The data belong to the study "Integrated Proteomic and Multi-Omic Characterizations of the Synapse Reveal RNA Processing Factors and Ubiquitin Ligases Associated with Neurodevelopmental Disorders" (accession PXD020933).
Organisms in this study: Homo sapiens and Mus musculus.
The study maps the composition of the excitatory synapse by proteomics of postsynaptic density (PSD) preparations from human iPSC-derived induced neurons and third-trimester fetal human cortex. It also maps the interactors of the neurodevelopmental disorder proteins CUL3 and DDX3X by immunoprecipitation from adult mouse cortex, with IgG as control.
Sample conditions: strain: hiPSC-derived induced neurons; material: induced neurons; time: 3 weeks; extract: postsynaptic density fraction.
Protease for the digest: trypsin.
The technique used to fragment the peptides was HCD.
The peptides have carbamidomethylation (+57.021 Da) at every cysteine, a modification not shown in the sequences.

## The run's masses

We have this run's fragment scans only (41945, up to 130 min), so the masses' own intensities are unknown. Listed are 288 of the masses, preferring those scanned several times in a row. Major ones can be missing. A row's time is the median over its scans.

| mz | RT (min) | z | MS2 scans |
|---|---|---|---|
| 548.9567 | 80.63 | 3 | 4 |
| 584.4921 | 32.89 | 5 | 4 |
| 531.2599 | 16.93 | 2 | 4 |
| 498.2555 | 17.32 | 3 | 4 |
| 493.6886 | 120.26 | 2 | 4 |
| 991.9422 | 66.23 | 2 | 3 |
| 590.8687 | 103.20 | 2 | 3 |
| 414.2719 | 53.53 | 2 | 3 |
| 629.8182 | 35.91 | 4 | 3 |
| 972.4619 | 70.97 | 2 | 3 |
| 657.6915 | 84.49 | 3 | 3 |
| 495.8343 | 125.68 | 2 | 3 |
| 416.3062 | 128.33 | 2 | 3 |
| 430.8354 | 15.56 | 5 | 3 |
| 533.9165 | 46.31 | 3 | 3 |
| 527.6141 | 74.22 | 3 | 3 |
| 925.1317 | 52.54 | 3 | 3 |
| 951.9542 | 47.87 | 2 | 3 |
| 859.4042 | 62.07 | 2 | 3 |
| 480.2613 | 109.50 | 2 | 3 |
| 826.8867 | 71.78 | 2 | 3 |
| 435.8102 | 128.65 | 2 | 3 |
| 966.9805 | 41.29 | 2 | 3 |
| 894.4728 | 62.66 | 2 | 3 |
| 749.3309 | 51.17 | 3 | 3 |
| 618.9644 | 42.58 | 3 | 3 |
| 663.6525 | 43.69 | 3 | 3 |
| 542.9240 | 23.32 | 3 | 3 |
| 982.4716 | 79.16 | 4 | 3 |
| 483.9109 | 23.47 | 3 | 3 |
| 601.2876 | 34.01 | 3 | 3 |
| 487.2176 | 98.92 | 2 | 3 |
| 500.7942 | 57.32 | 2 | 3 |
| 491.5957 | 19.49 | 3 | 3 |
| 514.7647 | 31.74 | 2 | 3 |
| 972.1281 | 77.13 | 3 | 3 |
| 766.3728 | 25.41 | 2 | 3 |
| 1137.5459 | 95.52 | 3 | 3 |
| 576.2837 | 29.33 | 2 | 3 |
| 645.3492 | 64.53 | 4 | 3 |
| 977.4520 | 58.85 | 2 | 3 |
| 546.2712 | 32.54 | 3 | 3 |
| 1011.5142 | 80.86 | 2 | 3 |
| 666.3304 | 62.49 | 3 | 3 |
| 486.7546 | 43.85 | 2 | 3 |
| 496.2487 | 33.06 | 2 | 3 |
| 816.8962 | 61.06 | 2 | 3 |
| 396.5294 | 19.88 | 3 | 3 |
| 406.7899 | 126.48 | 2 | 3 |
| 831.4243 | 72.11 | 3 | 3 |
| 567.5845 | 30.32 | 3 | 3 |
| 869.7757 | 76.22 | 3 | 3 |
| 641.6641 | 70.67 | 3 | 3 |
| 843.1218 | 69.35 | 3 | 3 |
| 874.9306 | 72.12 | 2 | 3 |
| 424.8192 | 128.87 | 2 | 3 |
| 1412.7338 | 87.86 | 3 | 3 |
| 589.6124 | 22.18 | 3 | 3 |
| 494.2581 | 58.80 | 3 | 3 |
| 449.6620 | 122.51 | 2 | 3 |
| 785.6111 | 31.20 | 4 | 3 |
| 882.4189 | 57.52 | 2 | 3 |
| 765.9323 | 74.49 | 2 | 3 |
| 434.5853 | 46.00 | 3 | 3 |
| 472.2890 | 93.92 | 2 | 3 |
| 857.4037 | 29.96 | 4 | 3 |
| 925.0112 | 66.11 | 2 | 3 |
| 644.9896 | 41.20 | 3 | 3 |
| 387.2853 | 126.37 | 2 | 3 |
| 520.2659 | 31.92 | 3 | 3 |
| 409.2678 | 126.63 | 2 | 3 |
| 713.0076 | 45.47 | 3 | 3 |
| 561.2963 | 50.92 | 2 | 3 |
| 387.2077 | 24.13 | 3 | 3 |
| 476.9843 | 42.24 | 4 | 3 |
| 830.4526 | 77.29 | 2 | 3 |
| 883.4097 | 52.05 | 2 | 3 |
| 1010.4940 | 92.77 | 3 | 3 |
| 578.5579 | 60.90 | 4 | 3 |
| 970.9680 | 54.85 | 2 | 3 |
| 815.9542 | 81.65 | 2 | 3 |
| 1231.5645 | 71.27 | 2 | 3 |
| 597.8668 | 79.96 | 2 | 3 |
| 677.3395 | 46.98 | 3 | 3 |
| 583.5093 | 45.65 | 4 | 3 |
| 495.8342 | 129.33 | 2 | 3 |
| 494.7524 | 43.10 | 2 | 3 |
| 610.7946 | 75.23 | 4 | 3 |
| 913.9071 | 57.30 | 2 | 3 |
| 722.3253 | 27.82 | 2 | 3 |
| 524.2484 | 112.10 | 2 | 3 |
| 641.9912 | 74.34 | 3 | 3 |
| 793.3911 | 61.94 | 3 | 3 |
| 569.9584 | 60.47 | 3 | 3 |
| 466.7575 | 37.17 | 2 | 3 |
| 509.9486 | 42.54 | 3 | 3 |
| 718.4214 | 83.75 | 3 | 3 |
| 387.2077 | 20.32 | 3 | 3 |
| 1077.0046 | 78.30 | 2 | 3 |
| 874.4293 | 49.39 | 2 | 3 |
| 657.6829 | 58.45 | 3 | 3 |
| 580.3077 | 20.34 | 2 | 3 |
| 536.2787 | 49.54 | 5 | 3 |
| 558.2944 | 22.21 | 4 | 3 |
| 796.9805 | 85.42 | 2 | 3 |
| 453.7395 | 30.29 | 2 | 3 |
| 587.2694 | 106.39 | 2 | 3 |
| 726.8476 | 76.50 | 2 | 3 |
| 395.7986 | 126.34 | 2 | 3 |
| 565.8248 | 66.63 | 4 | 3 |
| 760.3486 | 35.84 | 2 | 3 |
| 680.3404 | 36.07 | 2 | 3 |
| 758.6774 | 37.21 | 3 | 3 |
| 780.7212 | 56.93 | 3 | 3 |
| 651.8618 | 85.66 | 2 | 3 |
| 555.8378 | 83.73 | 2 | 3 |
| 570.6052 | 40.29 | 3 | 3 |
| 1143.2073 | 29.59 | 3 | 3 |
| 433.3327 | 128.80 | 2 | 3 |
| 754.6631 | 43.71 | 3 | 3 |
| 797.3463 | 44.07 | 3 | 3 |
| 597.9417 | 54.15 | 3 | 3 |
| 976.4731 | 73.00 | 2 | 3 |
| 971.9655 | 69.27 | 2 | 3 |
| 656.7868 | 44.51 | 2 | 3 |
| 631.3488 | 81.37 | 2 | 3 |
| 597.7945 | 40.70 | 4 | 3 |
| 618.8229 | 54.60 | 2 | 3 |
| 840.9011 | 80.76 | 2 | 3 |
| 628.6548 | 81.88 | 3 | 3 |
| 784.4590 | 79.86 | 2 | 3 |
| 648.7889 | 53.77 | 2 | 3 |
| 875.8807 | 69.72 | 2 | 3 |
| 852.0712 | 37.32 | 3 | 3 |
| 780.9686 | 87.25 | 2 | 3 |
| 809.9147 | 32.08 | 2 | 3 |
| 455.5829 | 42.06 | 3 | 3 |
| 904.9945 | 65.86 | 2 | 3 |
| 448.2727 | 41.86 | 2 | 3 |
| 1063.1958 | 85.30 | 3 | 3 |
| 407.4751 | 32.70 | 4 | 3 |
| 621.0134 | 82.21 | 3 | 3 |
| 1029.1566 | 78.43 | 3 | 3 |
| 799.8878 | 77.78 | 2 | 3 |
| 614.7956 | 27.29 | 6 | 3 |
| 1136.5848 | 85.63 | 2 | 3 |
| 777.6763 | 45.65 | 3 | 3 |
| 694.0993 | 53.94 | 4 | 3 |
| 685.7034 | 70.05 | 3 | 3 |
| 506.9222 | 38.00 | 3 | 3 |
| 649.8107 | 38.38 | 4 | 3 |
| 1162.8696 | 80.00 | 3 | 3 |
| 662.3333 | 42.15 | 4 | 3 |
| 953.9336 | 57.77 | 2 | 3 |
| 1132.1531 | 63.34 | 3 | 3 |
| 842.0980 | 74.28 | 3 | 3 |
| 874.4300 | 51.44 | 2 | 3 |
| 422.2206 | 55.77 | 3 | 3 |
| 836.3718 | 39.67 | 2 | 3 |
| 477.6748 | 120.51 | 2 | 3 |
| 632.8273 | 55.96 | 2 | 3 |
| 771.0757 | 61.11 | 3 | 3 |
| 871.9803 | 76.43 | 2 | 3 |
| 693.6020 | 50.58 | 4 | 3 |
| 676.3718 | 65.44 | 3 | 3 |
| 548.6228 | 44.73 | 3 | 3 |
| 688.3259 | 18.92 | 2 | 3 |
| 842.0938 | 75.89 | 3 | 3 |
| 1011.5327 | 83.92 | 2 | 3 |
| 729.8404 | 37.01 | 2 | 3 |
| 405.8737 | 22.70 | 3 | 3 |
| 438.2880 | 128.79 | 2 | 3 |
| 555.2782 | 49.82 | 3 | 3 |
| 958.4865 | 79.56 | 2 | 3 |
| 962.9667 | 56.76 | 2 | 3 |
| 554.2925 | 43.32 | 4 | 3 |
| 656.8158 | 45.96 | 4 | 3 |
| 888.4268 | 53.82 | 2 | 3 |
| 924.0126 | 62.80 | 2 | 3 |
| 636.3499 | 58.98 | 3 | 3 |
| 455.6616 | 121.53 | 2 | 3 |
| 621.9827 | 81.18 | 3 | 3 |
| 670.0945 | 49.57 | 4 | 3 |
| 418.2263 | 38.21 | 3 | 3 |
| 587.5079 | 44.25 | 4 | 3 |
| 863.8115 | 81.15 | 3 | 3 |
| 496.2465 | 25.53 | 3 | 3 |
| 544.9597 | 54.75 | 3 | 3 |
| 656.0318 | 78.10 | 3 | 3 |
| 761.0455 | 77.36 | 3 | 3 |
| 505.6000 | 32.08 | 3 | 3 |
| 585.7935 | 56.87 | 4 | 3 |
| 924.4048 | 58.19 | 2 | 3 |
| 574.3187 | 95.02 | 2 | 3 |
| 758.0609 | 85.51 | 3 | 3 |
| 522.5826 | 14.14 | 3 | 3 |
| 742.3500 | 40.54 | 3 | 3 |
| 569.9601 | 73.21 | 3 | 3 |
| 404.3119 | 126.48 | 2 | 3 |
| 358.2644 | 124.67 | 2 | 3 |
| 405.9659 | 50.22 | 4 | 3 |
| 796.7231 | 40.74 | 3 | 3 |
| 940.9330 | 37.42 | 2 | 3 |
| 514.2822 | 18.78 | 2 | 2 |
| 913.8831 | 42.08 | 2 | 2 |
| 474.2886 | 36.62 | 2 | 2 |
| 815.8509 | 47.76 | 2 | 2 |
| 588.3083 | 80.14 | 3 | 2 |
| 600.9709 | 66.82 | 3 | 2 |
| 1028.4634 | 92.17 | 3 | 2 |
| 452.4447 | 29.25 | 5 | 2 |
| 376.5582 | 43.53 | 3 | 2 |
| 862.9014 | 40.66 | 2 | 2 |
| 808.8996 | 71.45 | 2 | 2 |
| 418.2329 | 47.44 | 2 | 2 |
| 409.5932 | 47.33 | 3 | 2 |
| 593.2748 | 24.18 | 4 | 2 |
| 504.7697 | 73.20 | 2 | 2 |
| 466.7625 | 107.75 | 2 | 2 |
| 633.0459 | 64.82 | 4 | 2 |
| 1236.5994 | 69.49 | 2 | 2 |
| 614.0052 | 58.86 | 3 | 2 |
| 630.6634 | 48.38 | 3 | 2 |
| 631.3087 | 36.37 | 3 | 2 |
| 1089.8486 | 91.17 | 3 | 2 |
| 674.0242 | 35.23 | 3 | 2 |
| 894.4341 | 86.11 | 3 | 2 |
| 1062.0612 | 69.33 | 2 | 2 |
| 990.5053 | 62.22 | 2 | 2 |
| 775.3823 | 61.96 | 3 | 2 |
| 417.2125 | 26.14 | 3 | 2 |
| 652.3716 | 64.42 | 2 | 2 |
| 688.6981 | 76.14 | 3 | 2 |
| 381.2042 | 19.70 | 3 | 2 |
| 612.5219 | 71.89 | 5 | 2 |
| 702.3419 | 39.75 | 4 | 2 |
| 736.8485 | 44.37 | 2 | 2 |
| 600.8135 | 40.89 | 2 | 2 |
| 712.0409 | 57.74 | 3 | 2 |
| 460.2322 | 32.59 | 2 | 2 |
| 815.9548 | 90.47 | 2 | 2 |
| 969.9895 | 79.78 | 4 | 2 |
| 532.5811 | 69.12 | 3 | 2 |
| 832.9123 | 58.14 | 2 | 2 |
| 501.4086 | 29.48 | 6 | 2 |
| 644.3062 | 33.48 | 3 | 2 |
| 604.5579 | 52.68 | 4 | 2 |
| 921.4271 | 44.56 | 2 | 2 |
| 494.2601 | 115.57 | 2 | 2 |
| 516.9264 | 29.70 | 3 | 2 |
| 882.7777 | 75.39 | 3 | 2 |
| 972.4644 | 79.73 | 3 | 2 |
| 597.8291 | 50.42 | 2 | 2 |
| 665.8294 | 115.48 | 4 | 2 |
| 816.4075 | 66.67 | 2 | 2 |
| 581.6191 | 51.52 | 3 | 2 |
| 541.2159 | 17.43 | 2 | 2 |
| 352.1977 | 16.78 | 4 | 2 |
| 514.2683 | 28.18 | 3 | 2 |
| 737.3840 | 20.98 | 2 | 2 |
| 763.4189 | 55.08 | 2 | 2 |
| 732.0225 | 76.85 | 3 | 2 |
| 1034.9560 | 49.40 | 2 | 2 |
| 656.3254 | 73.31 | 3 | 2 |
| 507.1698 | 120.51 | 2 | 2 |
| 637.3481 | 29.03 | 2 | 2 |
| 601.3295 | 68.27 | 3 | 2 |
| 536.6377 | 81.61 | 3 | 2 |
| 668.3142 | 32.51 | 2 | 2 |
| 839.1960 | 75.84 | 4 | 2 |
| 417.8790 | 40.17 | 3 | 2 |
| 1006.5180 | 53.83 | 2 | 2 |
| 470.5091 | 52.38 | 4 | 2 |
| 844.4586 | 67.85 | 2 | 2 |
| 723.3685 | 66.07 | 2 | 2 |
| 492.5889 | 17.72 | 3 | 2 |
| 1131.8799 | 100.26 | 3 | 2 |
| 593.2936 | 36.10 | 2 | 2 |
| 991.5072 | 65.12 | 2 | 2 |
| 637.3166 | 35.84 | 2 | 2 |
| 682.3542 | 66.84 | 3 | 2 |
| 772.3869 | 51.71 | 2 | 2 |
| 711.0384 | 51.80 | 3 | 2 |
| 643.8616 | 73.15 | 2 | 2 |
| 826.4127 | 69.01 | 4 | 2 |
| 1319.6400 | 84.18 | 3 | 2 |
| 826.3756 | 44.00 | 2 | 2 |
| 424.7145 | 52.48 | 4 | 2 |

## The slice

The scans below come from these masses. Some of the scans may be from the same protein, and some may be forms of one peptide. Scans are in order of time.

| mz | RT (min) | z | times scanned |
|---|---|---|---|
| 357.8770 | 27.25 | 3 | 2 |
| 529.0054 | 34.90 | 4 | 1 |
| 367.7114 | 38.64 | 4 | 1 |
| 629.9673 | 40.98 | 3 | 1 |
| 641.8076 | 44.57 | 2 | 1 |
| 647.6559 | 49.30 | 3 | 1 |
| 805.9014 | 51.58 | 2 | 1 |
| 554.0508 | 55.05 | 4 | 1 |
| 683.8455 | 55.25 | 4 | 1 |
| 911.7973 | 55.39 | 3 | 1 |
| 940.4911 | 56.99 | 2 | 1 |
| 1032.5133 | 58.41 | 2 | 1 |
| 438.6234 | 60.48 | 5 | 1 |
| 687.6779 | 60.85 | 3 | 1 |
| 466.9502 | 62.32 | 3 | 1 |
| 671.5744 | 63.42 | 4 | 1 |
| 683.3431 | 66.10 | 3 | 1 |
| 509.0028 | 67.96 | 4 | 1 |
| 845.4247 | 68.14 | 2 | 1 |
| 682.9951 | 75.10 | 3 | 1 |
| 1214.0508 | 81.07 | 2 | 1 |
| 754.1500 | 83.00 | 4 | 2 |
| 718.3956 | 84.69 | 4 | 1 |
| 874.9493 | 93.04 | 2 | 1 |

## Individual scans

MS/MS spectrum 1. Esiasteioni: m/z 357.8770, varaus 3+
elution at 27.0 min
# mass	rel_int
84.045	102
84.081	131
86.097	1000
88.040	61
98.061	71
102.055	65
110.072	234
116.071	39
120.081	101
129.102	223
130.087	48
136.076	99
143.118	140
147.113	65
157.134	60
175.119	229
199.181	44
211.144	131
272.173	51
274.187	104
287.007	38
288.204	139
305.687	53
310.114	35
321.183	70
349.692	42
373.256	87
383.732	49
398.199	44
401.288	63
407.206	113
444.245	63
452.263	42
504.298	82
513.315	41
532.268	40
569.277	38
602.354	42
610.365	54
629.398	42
Top candidate: DSKIPGTVVR (confidence 90%)
From: Probable phospholipid-transporting ATPase IIA (ATP9A, O75110)
Labelled peaks:
  86.097 immonium L/I
  175.119 y(1)
  84.081 immonium K-17
  211.144 internal IP
  274.187 y(2)
  373.256 y(3)
  444.245 b(4)
  88.040 a(1)
  610.365 y(6)-18
  305.687 y(6)-18^2+
  513.315 y(5)-18

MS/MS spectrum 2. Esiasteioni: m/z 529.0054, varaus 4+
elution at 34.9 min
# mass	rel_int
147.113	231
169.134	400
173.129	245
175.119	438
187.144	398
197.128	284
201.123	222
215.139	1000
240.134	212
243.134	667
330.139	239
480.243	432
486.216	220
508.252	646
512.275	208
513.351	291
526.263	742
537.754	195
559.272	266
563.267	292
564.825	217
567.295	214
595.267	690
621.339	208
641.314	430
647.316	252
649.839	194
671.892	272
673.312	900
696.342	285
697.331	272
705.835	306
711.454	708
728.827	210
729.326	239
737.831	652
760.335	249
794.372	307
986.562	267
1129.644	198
Top candidate: QGGSPVIEGVDDAKEM[Oxidation]AHTR (confidence 90%)
From: Unconventional myosin-Va (MYO5A, Q9Y4I1)
Labelled peaks:
  215.139 internal IE-28
  673.312 y(12)^2+
  526.263 b(6)
  595.267 y(10)^2+
  243.134 internal IE
  737.831 y(13)^2+
  508.252 b(6)-18
  175.119 y(1)
  480.243 y(8)^2+
  641.314 y(12)-64^2+
  169.134 internal PV-28
  794.372 y(14)^2+
  705.835 y(13)-64^2+
  563.267 y(10)-64^2+
  696.342 y(6)-64
  197.128 internal PV
  760.335 y(6)
  330.139 b(4)
  729.326 y(13)-17^2+
  567.295 y(5)-64
  728.827 y(13)-18^2+
  621.339 b(7)-18
  537.754 y(9)^2+

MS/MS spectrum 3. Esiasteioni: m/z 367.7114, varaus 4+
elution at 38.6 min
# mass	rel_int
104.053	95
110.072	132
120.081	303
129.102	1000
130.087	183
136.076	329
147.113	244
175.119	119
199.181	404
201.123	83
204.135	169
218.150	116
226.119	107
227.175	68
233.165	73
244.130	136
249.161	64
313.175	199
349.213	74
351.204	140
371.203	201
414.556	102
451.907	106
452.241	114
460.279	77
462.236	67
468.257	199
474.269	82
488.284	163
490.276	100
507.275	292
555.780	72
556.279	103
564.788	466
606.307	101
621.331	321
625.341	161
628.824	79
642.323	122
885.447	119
Top candidate: LILDKDKYQFGK (confidence 99%)
From: Unconventional myosin-Va (MYO5A, Q9Y4I1)
Labelled peaks:
  129.102 y(1)-18
  564.788 y(9)^2+
  199.181 a(2)
  136.076 immonium Y
  621.331 y(10)^2+
  120.081 immonium F
  507.275 y(8)^2+
  147.113 y(1)
  130.087 y(1)-17
  204.135 y(2)
  351.204 y(3)
  244.130 internal DK
  642.323 y(5)
  885.447 y(7)
  556.279 y(9)-17^2+
  414.556 y(10)^3+
  555.780 y(9)-18^2+
  227.175 b(2)
  462.236 y(4)-17

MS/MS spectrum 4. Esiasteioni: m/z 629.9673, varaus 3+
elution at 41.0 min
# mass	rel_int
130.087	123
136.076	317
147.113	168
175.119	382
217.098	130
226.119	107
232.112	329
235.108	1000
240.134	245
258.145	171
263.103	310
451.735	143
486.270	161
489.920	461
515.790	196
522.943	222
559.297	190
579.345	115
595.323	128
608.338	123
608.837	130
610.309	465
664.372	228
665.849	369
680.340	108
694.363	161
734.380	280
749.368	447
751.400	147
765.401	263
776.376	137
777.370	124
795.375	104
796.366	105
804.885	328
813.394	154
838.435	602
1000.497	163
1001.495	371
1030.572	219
Top candidate: DFQGMLEYKKEDEQK (confidence 90%)
From: Unconventional myosin-Va (MYO5A, Q9Y4I1)
Labelled peaks:
  235.108 a(2)
  749.368 y(12)^2+
  804.885 y(13)-17^2+
  136.076 immonium Y
  263.103 b(2)
  258.145 y(2)-17
  147.113 y(1)
  813.394 y(13)^2+
  776.376 y(6)
  130.087 y(1)-17

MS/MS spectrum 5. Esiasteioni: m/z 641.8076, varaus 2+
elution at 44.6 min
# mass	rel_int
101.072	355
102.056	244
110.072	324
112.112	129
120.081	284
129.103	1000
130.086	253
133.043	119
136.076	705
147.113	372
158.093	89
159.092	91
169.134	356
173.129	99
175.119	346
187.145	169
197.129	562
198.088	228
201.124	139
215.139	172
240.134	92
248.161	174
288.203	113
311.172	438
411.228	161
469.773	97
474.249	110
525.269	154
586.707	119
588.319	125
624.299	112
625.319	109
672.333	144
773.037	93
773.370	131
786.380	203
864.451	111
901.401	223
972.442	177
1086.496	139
Top candidate: [Delta:H(2)C(2)]-LGNADNFNYTK (confidence 90%)
From: Unconventional myosin-Va (MYO5A, Q9Y4I1)
Labelled peaks:
  129.103 y(1)-18
  136.076 immonium Y
  197.129 b(2)
  311.172 b(3)
  147.113 y(1)
  169.134 a(2)
  120.081 immonium F
  130.086 y(1)-17
  901.401 y(7)
  786.380 y(6)
  972.442 y(8)
  248.161 y(2)
  411.228 y(3)
  525.269 y(4)
  672.333 y(5)
  1086.496 y(9)
  112.112 a(1)

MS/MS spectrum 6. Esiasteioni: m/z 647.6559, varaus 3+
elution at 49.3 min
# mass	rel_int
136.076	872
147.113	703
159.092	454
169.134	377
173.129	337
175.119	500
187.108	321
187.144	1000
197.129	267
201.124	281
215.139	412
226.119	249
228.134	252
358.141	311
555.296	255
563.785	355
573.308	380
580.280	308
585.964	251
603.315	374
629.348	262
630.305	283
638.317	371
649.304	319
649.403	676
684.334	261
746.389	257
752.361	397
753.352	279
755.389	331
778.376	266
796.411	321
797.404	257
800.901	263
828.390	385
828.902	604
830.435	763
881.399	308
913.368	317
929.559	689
Top candidate: VWM[Oxidation]LTGDKLETATCTAK (confidence 90%)
From: Probable phospholipid-transporting ATPase IIA (ATP9A, O75110)
Labelled peaks:
  147.113 y(1)
  159.092 immonium W
  752.361 y(7)
  828.390 y(15)^2+
  580.280 y(5)
  881.399 y(8)
  201.124 y(2)-17

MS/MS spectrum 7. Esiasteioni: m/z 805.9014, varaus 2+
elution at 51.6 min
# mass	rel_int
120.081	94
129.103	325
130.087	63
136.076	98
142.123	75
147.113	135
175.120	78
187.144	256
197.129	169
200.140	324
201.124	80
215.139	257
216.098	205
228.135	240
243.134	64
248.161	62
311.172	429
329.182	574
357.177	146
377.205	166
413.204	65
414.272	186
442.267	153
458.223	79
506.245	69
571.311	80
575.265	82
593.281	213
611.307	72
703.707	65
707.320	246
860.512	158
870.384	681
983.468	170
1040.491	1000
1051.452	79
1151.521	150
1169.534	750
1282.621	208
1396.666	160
Top candidate: LTNLEGIYNSETEK (confidence 99%)
From: Unconventional myosin-Va (MYO5A, Q9Y4I1)
Labelled peaks:
  1040.491 y(9)
  1169.534 y(10)
  870.384 y(7)
  329.182 b(3)
  311.172 b(3)-18
  129.103 y(1)-18
  200.140 internal NL-28
  215.139 b(2)
  187.144 a(2)
  707.320 y(6)
  228.135 internal NL
  593.281 y(5)
  1282.621 y(11)
  216.098 internal TN
  414.272 a(4)
  983.468 y(8)
  197.129 b(2)-18
  377.205 y(3)
  1396.666 y(12)
  442.267 b(4)
  1151.521 y(10)-18
  357.177 internal NLE
  147.113 y(1)
  136.076 immonium Y
  575.265 y(5)-18
  571.311 b(5)
  458.223 internal TNLE
  611.307 b(6)-17
  506.245 y(4)
  243.134 internal LE
  130.087 y(1)-17

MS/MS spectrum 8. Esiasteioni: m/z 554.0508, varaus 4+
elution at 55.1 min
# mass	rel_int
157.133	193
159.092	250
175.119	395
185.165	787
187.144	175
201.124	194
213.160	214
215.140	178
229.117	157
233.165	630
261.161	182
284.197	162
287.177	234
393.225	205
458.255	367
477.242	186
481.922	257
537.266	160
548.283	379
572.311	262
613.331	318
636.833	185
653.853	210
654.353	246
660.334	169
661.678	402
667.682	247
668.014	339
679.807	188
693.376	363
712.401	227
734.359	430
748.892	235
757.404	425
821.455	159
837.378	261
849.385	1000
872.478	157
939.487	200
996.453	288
Top candidate: LVEETKQLELDLNDERLR (confidence 99%)
From: Unconventional myosin-Va (MYO5A, Q9Y4I1)
Labelled peaks:
  185.165 a(2)
  757.404 y(12)^2+
  175.119 y(1)
  458.255 y(7)^2+
  693.376 y(11)^2+
  668.014 y(16)^3+ isotope
  572.311 y(9)^2+
  667.682 y(16)^3+
  748.892 y(12)-17^2+
  287.177 y(4)^2+
  213.160 b(2)
  636.833 y(10)^2+
  821.455 y(13)^2+

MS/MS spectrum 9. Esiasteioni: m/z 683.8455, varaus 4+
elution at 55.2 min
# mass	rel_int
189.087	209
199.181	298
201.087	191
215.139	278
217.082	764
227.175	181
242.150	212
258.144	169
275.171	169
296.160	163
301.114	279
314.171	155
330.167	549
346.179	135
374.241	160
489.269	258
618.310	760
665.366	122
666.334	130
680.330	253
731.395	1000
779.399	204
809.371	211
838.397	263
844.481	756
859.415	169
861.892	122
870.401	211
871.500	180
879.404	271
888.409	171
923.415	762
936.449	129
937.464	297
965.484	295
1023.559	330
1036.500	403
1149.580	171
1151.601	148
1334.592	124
Top candidate: EAIQPKDDKNTMTDSTILLEDVQK (confidence 90%)
From: Unconventional myosin-Va (MYO5A, Q9Y4I1)
Labelled peaks:
  731.395 y(6)
  618.310 y(5)
  844.481 y(7)
  489.269 y(4)
  201.087 b(2)
  888.409 b(16)^2+
  275.171 y(2)
  258.144 y(2)-17
  296.160 b(3)-18
  374.241 y(3)
  314.171 b(3)

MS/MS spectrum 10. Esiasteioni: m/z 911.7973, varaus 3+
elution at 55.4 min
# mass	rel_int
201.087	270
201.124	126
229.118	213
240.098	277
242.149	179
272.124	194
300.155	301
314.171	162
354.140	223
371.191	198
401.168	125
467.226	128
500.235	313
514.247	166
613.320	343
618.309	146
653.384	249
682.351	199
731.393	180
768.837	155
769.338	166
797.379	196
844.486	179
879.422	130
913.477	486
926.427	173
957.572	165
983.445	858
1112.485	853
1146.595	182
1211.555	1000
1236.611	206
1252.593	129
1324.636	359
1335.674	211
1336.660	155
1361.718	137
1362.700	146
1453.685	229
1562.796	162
Top candidate: EAIQPKDDKNTMTDSTILLEDVQK with an M+1 precursor (confidence 85%)
From: Unconventional myosin-Va (MYO5A, Q9Y4I1)
Labelled peaks:
  201.087 b(2)
  731.393 y(6)
  844.486 y(7)
  314.171 b(3)
  618.309 y(5)
  1361.718 y(12)
  879.422 b(8)-18

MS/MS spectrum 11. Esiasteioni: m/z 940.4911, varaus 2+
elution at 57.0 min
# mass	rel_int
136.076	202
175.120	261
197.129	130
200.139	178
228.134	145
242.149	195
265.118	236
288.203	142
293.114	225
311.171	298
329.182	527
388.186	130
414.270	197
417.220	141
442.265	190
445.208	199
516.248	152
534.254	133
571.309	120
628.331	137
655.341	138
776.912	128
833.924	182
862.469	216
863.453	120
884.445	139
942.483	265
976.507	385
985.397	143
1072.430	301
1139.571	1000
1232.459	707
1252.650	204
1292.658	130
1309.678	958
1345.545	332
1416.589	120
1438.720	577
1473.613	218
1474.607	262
Relative to scan 7, this peptide measures about 269.18 Da heavier. Recurring here: scan 7's b(3), b(4) and b(5). Moved by the same mass: that scan's y(5) to 862.469 (y(7) here), y(6) to 976.507 (y(8) here), y(7) to 1139.571 (y(9) here), y(8) to 1252.650 (y(10) here), y(9) to 1309.678 (y(11) here).
Top candidate: LTNLEGIYNSETEKLR (confidence 99%)
From: Unconventional myosin-Va (MYO5A, Q9Y4I1)
Labelled peaks:
  1139.571 y(9)
  1309.678 y(11)
  1438.720 y(12)
  329.182 b(3)
  976.507 y(8)
  311.171 b(3)-18
  175.120 y(1)
  862.469 y(7)
  1252.650 y(10)
  136.076 immonium Y
  414.270 a(4)
  442.265 b(4)
  200.139 internal NL-28
  228.134 internal NL
  288.203 y(2)
  655.341 y(11)^2+
  628.331 b(6)
  1292.658 y(11)-17
  197.129 b(2)-18
  571.309 b(5)

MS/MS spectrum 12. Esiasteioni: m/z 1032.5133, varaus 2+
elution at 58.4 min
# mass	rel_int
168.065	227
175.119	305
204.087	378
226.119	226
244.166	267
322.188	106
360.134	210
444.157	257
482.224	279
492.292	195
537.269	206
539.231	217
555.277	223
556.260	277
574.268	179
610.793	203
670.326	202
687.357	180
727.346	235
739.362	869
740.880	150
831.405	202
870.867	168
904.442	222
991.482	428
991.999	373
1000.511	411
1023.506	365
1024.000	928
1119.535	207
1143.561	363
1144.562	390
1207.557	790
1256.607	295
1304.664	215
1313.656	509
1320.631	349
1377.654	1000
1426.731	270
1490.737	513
Top candidate: QACTLLGISESHQM[Oxidation]GIFR (confidence 90%)
From: Unconventional myosin-Va (MYO5A, Q9Y4I1)
Labelled peaks:
  1377.654 y(12)
  1024.000 precursor-17^2+
  1207.557 y(10)
  1490.737 y(13)
  1313.656 y(12)-64
  991.482 y(8)
  1000.511 precursor-64^2+
  1144.562 y(10)-64 isotope
  1023.506 precursor-18^2+
  1143.561 y(10)-64
  1320.631 y(11)
  175.119 y(1)
  556.260 b(5)-18
  444.157 b(4)-17
  727.346 b(7)-17
  904.442 y(7)
  360.134 b(3)
  670.326 b(6)-17
  492.292 y(4)
  687.357 b(6)
  574.268 b(5)
  322.188 y(2)

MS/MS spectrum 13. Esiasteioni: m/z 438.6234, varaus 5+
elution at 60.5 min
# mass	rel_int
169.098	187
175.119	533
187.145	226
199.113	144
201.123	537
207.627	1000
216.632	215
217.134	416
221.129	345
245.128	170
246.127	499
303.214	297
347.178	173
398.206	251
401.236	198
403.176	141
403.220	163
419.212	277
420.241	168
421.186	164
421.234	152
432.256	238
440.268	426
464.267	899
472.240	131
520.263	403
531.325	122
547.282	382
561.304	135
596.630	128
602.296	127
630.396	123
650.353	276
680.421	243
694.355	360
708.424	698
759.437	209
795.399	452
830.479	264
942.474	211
Top candidate: CIKPNDFKFPFTFDEKR (confidence 99%)
From: Unconventional myosin-Va (MYO5A, Q9Y4I1)
Labelled peaks:
  207.627 y(3)-18^2+
  175.119 y(1)
  246.127 a(2)
  795.399 y(6)
  217.134 internal FP-28
  520.263 y(8)^2+
  547.282 y(4)
  694.355 y(5)
  303.214 y(2)
  398.206 y(6)^2+
  432.256 y(3)
  216.632 y(3)^2+
  942.474 y(7)
  347.178 y(8)^3+
  245.128 internal FP
  596.630 y(14)^3+
  602.296 internal PNDFK

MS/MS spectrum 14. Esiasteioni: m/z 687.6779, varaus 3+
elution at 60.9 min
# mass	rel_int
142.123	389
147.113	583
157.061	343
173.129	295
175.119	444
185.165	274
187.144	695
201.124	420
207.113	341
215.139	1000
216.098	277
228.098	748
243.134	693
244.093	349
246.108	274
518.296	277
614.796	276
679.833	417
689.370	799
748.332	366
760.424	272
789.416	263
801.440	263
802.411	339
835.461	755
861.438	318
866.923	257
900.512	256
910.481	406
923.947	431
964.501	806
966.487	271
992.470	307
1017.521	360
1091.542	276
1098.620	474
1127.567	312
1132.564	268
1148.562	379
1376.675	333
Top candidate: LTNENLDLMEQLEKQDK (confidence 99%)
From: Unconventional myosin-Va (MYO5A, Q9Y4I1)
Labelled peaks:
  215.139 b(2)
  187.144 a(2)
  147.113 y(1)
  923.947 y(15)^2+
  679.833 y(11)-18^2+
  1148.562 y(9)
  1017.521 y(8)
  802.411 y(13)^2+
  1376.675 y(11)
  518.296 y(4)
  760.424 y(6)
  866.923 y(14)^2+

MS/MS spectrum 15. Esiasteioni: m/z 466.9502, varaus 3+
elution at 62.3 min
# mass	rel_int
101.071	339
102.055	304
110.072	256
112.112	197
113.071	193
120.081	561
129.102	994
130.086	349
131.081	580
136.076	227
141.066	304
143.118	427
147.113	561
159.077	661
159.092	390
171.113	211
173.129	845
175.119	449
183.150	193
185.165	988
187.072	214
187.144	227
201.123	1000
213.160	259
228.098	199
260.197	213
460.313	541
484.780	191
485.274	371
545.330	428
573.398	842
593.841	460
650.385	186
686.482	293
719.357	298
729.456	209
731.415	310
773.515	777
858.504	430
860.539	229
Top candidate: VLSLQEEIAKLR (confidence 90%)
From: Unconventional myosin-Va (MYO5A, Q9Y4I1)
Labelled peaks:
  185.165 a(2)
  593.841 y(10)^2+
  175.119 y(1)
  858.504 y(7)
  485.274 y(8)-17^2+
  101.071 immonium Q
  102.055 immonium E
  213.160 b(2)
  729.456 y(6)
  484.780 y(8)-18^2+
  650.385 y(11)^2+
Probable second peptide in the scan: ASSLISLLK, charge 2, m/z 466.30; its peaks: y(1) 147.113, b(2) 159.077, y(2) 260.197, y(4) 460.313, y(5) 573.398, y(6) 686.482, y(7) 773.515, y(8) 860.539

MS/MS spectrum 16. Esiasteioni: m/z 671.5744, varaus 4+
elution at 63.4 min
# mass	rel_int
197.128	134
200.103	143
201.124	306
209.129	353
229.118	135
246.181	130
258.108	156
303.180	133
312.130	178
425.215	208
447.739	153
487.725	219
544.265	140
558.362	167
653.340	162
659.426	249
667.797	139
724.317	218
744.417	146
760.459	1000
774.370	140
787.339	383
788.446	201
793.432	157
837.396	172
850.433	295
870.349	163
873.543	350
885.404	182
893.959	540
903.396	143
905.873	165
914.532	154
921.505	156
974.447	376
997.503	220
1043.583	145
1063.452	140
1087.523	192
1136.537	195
Top candidate: KKTDDDAEAICSMCNALTTAQIVK (confidence 90%)
From: Unconventional myosin-Va (MYO5A, Q9Y4I1)
Labelled peaks:
  760.459 y(7)
  974.447 b(9)
  873.543 y(8)
  487.725 b(9)^2+
  724.317 b(13)-18^2+
  1087.523 b(10)
  885.404 b(8)-18
  558.362 y(5)
  905.873 b(16)^2+
  870.349 b(15)^2+
  903.396 b(8)
  200.103 internal AQ
  544.265 b(10)^2+
  774.370 b(7)
  1063.452 b(19)^2+
  667.797 b(12)^2+
  246.181 y(2)

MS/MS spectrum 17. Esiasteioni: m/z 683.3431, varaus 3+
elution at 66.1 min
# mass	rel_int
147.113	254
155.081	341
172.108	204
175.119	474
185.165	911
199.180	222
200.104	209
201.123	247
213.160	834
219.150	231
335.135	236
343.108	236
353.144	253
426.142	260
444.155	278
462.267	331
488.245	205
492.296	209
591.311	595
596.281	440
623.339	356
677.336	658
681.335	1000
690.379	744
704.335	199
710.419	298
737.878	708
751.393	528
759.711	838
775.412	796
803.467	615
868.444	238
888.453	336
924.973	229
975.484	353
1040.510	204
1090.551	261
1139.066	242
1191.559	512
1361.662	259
Against scan 12, this peptide measures about 16.00 Da lighter. The peaks in common include scan 12's y(1) and y(4). Moved by the same mass: scan 12's y(7) to 888.453, y(8) to 975.484, y(10) to 1191.559, y(12) to 1361.662.
Top candidate: QACTLLGISESHQMGIFR (confidence 99%)
From: Unconventional myosin-Va (MYO5A, Q9Y4I1)
Labelled peaks:
  681.335 y(12)^2+
  737.878 y(13)^2+
  677.336 precursor-18^3+
  751.393 y(6)
  1191.559 y(10)
  175.119 y(1)
  596.281 y(10)^2+
  623.339 y(5)
  975.484 y(8)
  888.453 y(7)
  444.155 b(4)-17
  1361.662 y(12)
  201.123 internal IS
  343.108 b(3)-17
  200.104 b(2)
  492.296 y(4)
  488.245 y(8)^2+
  172.108 a(2)
  704.335 b(13)-18^2+

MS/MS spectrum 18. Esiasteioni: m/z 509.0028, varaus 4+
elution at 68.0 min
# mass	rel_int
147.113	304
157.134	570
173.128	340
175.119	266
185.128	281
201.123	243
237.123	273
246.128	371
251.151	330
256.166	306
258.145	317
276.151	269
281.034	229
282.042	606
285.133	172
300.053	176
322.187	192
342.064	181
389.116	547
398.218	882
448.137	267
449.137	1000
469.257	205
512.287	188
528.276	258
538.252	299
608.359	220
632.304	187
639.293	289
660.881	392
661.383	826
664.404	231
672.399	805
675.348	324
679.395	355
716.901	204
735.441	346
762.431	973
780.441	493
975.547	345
Compared with scan 13, the neutral mass is about 156.10 Da lighter. Shifted by that mass: that scan's y(2) to 147.113 (y(1) here), y(3) to 276.151 (y(2) here), y(5) to 538.252 (y(4) here), y(6) to 639.293 (y(5) here).
Top candidate: CIKPNDFKFPFTFDEK (confidence 90%)
From: Unconventional myosin-Va (MYO5A, Q9Y4I1)
Labelled peaks:
  246.128 a(2)
  258.145 y(2)-18
  147.113 y(1)
  538.252 y(4)
  639.293 y(5)
  276.151 y(2)

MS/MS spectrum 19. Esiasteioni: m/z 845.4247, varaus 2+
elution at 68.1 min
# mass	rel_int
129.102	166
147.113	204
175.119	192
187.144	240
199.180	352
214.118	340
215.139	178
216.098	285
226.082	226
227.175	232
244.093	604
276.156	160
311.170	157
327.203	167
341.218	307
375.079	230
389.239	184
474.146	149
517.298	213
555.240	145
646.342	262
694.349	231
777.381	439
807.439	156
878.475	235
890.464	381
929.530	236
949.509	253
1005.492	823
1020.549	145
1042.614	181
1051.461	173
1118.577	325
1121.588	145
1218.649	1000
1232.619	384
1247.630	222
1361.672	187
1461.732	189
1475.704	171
Against scan 14, the neutral mass is about 371.18 Da lighter. Shared peaks include that scan's b(2) and y(1). Moved by the same mass: scan 14's y(6) to 389.239 (y(3) here), y(8) to 646.342 (y(5) here), y(9) to 777.381 (y(6) here), y(11) to 1005.492 (y(8) here).
Top candidate: LTNENLDLMEQLEK (confidence 99%)
From: Unconventional myosin-Va (MYO5A, Q9Y4I1)
Labelled peaks:
  1005.492 y(8)
  244.093 internal NE
  777.381 y(6)
  1232.619 y(10)
  890.464 y(7)
  1118.577 y(9)
  216.098 internal TN
  646.342 y(5)
  187.144 a(2)
  226.082 internal NE-18
  517.298 y(4)
  147.113 y(1)
  1361.672 y(11)
  389.239 y(3)
  215.139 b(2)
  1475.704 y(12)
  129.102 y(1)-18
  276.156 y(2)
  311.170 b(3)-18
  555.240 b(5)-17
Probable second peptide in the scan: IINEPTAAAIAYGLDR, charge 2, m/z 844.46; its peaks: y(1) 175.119, b(2) 227.175, b(3) 341.218, y(6) 694.349, y(7) 807.439, y(8) 878.475, y(9) 949.509, y(10) 1020.549, y(11) 1121.588, y(12) 1218.649, y(14) 1461.732

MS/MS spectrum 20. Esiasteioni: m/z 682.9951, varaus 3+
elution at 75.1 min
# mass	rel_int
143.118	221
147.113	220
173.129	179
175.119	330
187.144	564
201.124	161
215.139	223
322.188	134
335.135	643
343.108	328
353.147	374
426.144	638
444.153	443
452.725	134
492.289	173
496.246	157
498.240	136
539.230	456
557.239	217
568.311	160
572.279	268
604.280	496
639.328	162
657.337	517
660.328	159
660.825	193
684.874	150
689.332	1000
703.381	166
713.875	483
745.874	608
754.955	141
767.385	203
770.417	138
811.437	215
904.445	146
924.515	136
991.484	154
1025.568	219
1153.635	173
Compared with scan 12, this peptide measures about 17.05 Da lighter. The peaks in common include that scan's y(1), y(2), y(4), y(7) and y(8).
Top candidate: [Gln->pyro-Glu]-QACTLLGISESHQM[Oxidation]GIFR (confidence 99%)
From: Unconventional myosin-Va (MYO5A, Q9Y4I1)
Labelled peaks:
  689.332 y(12)^2+
  426.144 b(4)-18
  745.874 y(13)^2+
  187.144 internal TL-28
  657.337 y(12)-64^2+
  604.280 y(10)^2+
  713.875 y(13)-64^2+
  539.230 b(5)-18
  444.153 b(4)
  175.119 y(1)
  343.108 b(3)
  572.279 y(10)-64^2+
  215.139 internal TL
  557.239 b(5)
  767.385 y(6)
  660.825 y(11)^2+
  173.129 internal IS-28
  492.289 y(4)
  639.328 y(5)
  201.124 internal IS
  496.246 y(8)^2+
  991.484 y(8)
  904.445 y(7)
  322.188 y(2)
  452.725 y(7)^2+

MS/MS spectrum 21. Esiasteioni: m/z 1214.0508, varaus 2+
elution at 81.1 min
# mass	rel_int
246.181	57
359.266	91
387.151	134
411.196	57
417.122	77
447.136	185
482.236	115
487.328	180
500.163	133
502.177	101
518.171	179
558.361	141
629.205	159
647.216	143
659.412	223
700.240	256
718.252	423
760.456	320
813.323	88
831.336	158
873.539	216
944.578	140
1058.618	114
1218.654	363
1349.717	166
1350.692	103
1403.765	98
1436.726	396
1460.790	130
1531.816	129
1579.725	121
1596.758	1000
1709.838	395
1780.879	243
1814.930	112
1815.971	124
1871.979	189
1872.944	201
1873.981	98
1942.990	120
Relative to scan 16, this peptide measures about 256.18 Da lighter. The peaks in common include scan 16's y(2), y(5), y(7) and y(8). Shifted by that mass: scan 16's b(8) to 647.216 (b(6) here), b(9) to 718.252 (b(7) here), b(10) to 831.336 (b(8) here).
Top candidate: TDDDAEAICSMCNALTTAQIVK (confidence 99%)
From: Unconventional myosin-Va (MYO5A, Q9Y4I1)
Labelled peaks:
  1596.758 y(14)
  718.252 b(7)
  1436.726 y(13)
  1709.838 y(15)
  1218.654 y(11)
  760.456 y(7)
  700.240 b(7)-18
  1780.879 y(16)
  659.412 y(6)
  873.539 y(8)
  447.136 b(4)
  487.328 y(4)
  518.171 b(5)
  629.205 b(6)-18
  831.336 b(8)
  647.216 b(6)
  558.361 y(5)
  944.578 y(9)
  387.151 internal DAEA
  500.163 b(5)-18
  1579.725 y(14)-17
  1058.618 y(10)
  359.266 y(3)
  813.323 b(8)-18
  417.122 internal DDDA
  246.181 y(2)

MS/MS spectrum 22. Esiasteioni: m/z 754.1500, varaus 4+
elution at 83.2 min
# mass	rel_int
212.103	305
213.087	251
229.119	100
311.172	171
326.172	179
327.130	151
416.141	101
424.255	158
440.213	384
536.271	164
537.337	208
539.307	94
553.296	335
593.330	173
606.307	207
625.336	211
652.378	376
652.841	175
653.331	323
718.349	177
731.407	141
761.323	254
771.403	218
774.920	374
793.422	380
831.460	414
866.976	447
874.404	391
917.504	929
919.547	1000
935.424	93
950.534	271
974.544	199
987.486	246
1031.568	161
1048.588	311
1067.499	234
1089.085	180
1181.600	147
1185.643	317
Top candidate: NPDILVGENDLTALSYLHEPAVLHNLR (confidence 99%)
From: Unconventional myosin-Va (MYO5A, Q9Y4I1) (or a close relative)
Labelled peaks:
  919.547 y(8)
  917.504 y(16)^2+
  866.976 y(15)^2+
  831.460 y(14)^2+
  440.213 b(4)
  774.920 y(13)^2+
  553.296 b(5)
  1185.643 y(10)
  1048.588 y(9)
  212.103 b(2)
  213.087 internal PD
  1067.499 b(10)
  326.172 internal PDI
  593.330 y(10)^2+
  536.271 b(5)-17
  1031.568 y(18)^2+
  327.130 b(3)
  1181.600 b(22)^2+
  731.407 y(12)^2+
  416.141 internal GEND
  229.119 internal DI
  539.307 y(4)

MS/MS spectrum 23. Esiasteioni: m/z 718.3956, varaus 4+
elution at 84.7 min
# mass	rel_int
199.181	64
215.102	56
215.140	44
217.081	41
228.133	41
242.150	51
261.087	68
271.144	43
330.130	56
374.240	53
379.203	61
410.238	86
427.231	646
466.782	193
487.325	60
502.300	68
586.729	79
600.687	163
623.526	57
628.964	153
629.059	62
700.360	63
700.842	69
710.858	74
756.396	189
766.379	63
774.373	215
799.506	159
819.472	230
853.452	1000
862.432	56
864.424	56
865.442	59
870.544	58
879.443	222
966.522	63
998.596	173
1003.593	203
Top candidate: DKNLM[Oxidation]NSGAKETLEPLIQAAQLLQVK with an M+2 precursor (confidence 90%)
From: Unconventional myosin-Va (MYO5A, Q9Y4I1)
Labelled peaks:
  879.443 b(16)^2+
  774.373 b(14)^2+
  998.596 y(9)
  799.506 y(7)
  700.842 b(13)-18^2+
  487.325 y(4)
  870.544 y(8)
  374.240 y(3)

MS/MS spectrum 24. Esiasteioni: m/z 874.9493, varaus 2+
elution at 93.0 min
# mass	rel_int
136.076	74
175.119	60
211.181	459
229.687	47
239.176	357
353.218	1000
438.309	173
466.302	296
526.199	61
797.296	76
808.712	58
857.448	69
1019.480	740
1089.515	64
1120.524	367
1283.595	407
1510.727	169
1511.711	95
Top candidate: [Delta:H(2)C(2)]-VLNLYTPVNEFEER (confidence 30%)
From: Unconventional myosin-Va (MYO5A, Q9Y4I1), if the peptide is right
Labelled peaks:
  353.218 b(3)
  1019.480 y(8)
  211.181 a(2)
  1283.595 y(10)
  1120.524 y(9)
  239.176 b(2)
  466.302 b(4)
  438.309 a(4)
  1510.727 y(12)
  136.076 immonium Y
  175.119 y(1)

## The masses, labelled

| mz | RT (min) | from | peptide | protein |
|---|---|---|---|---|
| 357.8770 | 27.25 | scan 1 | DSKIPGTVVR | ATP9A |
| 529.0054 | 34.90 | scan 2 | QGGSPVIEGVDDAKEM[Oxidation]AHTR | MYO5A |
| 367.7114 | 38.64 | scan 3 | LILDKDKYQFGK | MYO5A |
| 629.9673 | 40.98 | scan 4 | DFQGMLEYKKEDEQK | MYO5A |
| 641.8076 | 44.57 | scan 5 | [Delta:H(2)C(2)]-LGNADNFNYTK | MYO5A |
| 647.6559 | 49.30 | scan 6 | VWM[Oxidation]LTGDKLETATCTAK | ATP9A |
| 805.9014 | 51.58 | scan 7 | LTNLEGIYNSETEK | MYO5A |
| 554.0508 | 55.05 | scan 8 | LVEETKQLELDLNDERLR | MYO5A |
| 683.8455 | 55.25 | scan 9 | EAIQPKDDKNTMTDSTILLEDVQK | MYO5A |
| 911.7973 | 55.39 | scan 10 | EAIQPKDDKNTMTDSTILLEDVQK with an M+1 precursor | MYO5A |
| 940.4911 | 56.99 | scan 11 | LTNLEGIYNSETEKLR | MYO5A |
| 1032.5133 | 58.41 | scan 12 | QACTLLGISESHQM[Oxidation]GIFR | MYO5A |
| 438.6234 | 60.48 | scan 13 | CIKPNDFKFPFTFDEKR | MYO5A |
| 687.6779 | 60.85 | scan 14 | LTNENLDLMEQLEKQDK | MYO5A |
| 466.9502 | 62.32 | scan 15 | VLSLQEEIAKLR | MYO5A |
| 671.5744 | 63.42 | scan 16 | KKTDDDAEAICSMCNALTTAQIVK | MYO5A |
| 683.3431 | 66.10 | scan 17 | QACTLLGISESHQMGIFR | MYO5A |
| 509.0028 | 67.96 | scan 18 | CIKPNDFKFPFTFDEK | MYO5A |
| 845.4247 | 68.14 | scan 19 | LTNENLDLMEQLEK | MYO5A |
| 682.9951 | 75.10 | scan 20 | [Gln->pyro-Glu]-QACTLLGISESHQM[Oxidation]GIFR | MYO5A |
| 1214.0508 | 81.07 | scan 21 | TDDDAEAICSMCNALTTAQIVK | MYO5A |
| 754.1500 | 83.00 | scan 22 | NPDILVGENDLTALSYLHEPAVLHNLR | MYO5A (or a close relative) |
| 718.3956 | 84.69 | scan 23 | DKNLM[Oxidation]NSGAKETLEPLIQAAQLLQVK with an M+2 precursor | MYO5A |
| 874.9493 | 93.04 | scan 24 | [Delta:H(2)C(2)]-VLNLYTPVNEFEER (only a guess) | MYO5A, if the peptide is right |

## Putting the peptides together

- Scans 1 and 6: 2 peptides of Probable phospholipid-transporting ATPase IIA (ATP9A, O75110). These scans cover residues 365-374 and 673-689 of its 1047 residues.
- Scans 2, 3, 4, 5, 7, 8, 9, 10, 11, 12, 13, 14, 15, 16, 17, 18, 19, 20, 21, 22 and 23: 18 peptides of Unconventional myosin-Va (MYO5A, Q9Y4I1). These scans cover residues 64-90, 279-327, 660-676, 734-745, 950-965, 985-996, 1060-1077, 1278-1301, 1408-1424, 1472-1486 and 1732-1781 of its 1855 residues. 1 of the peptides could also come from a close relative. Scan 24 may belong here too.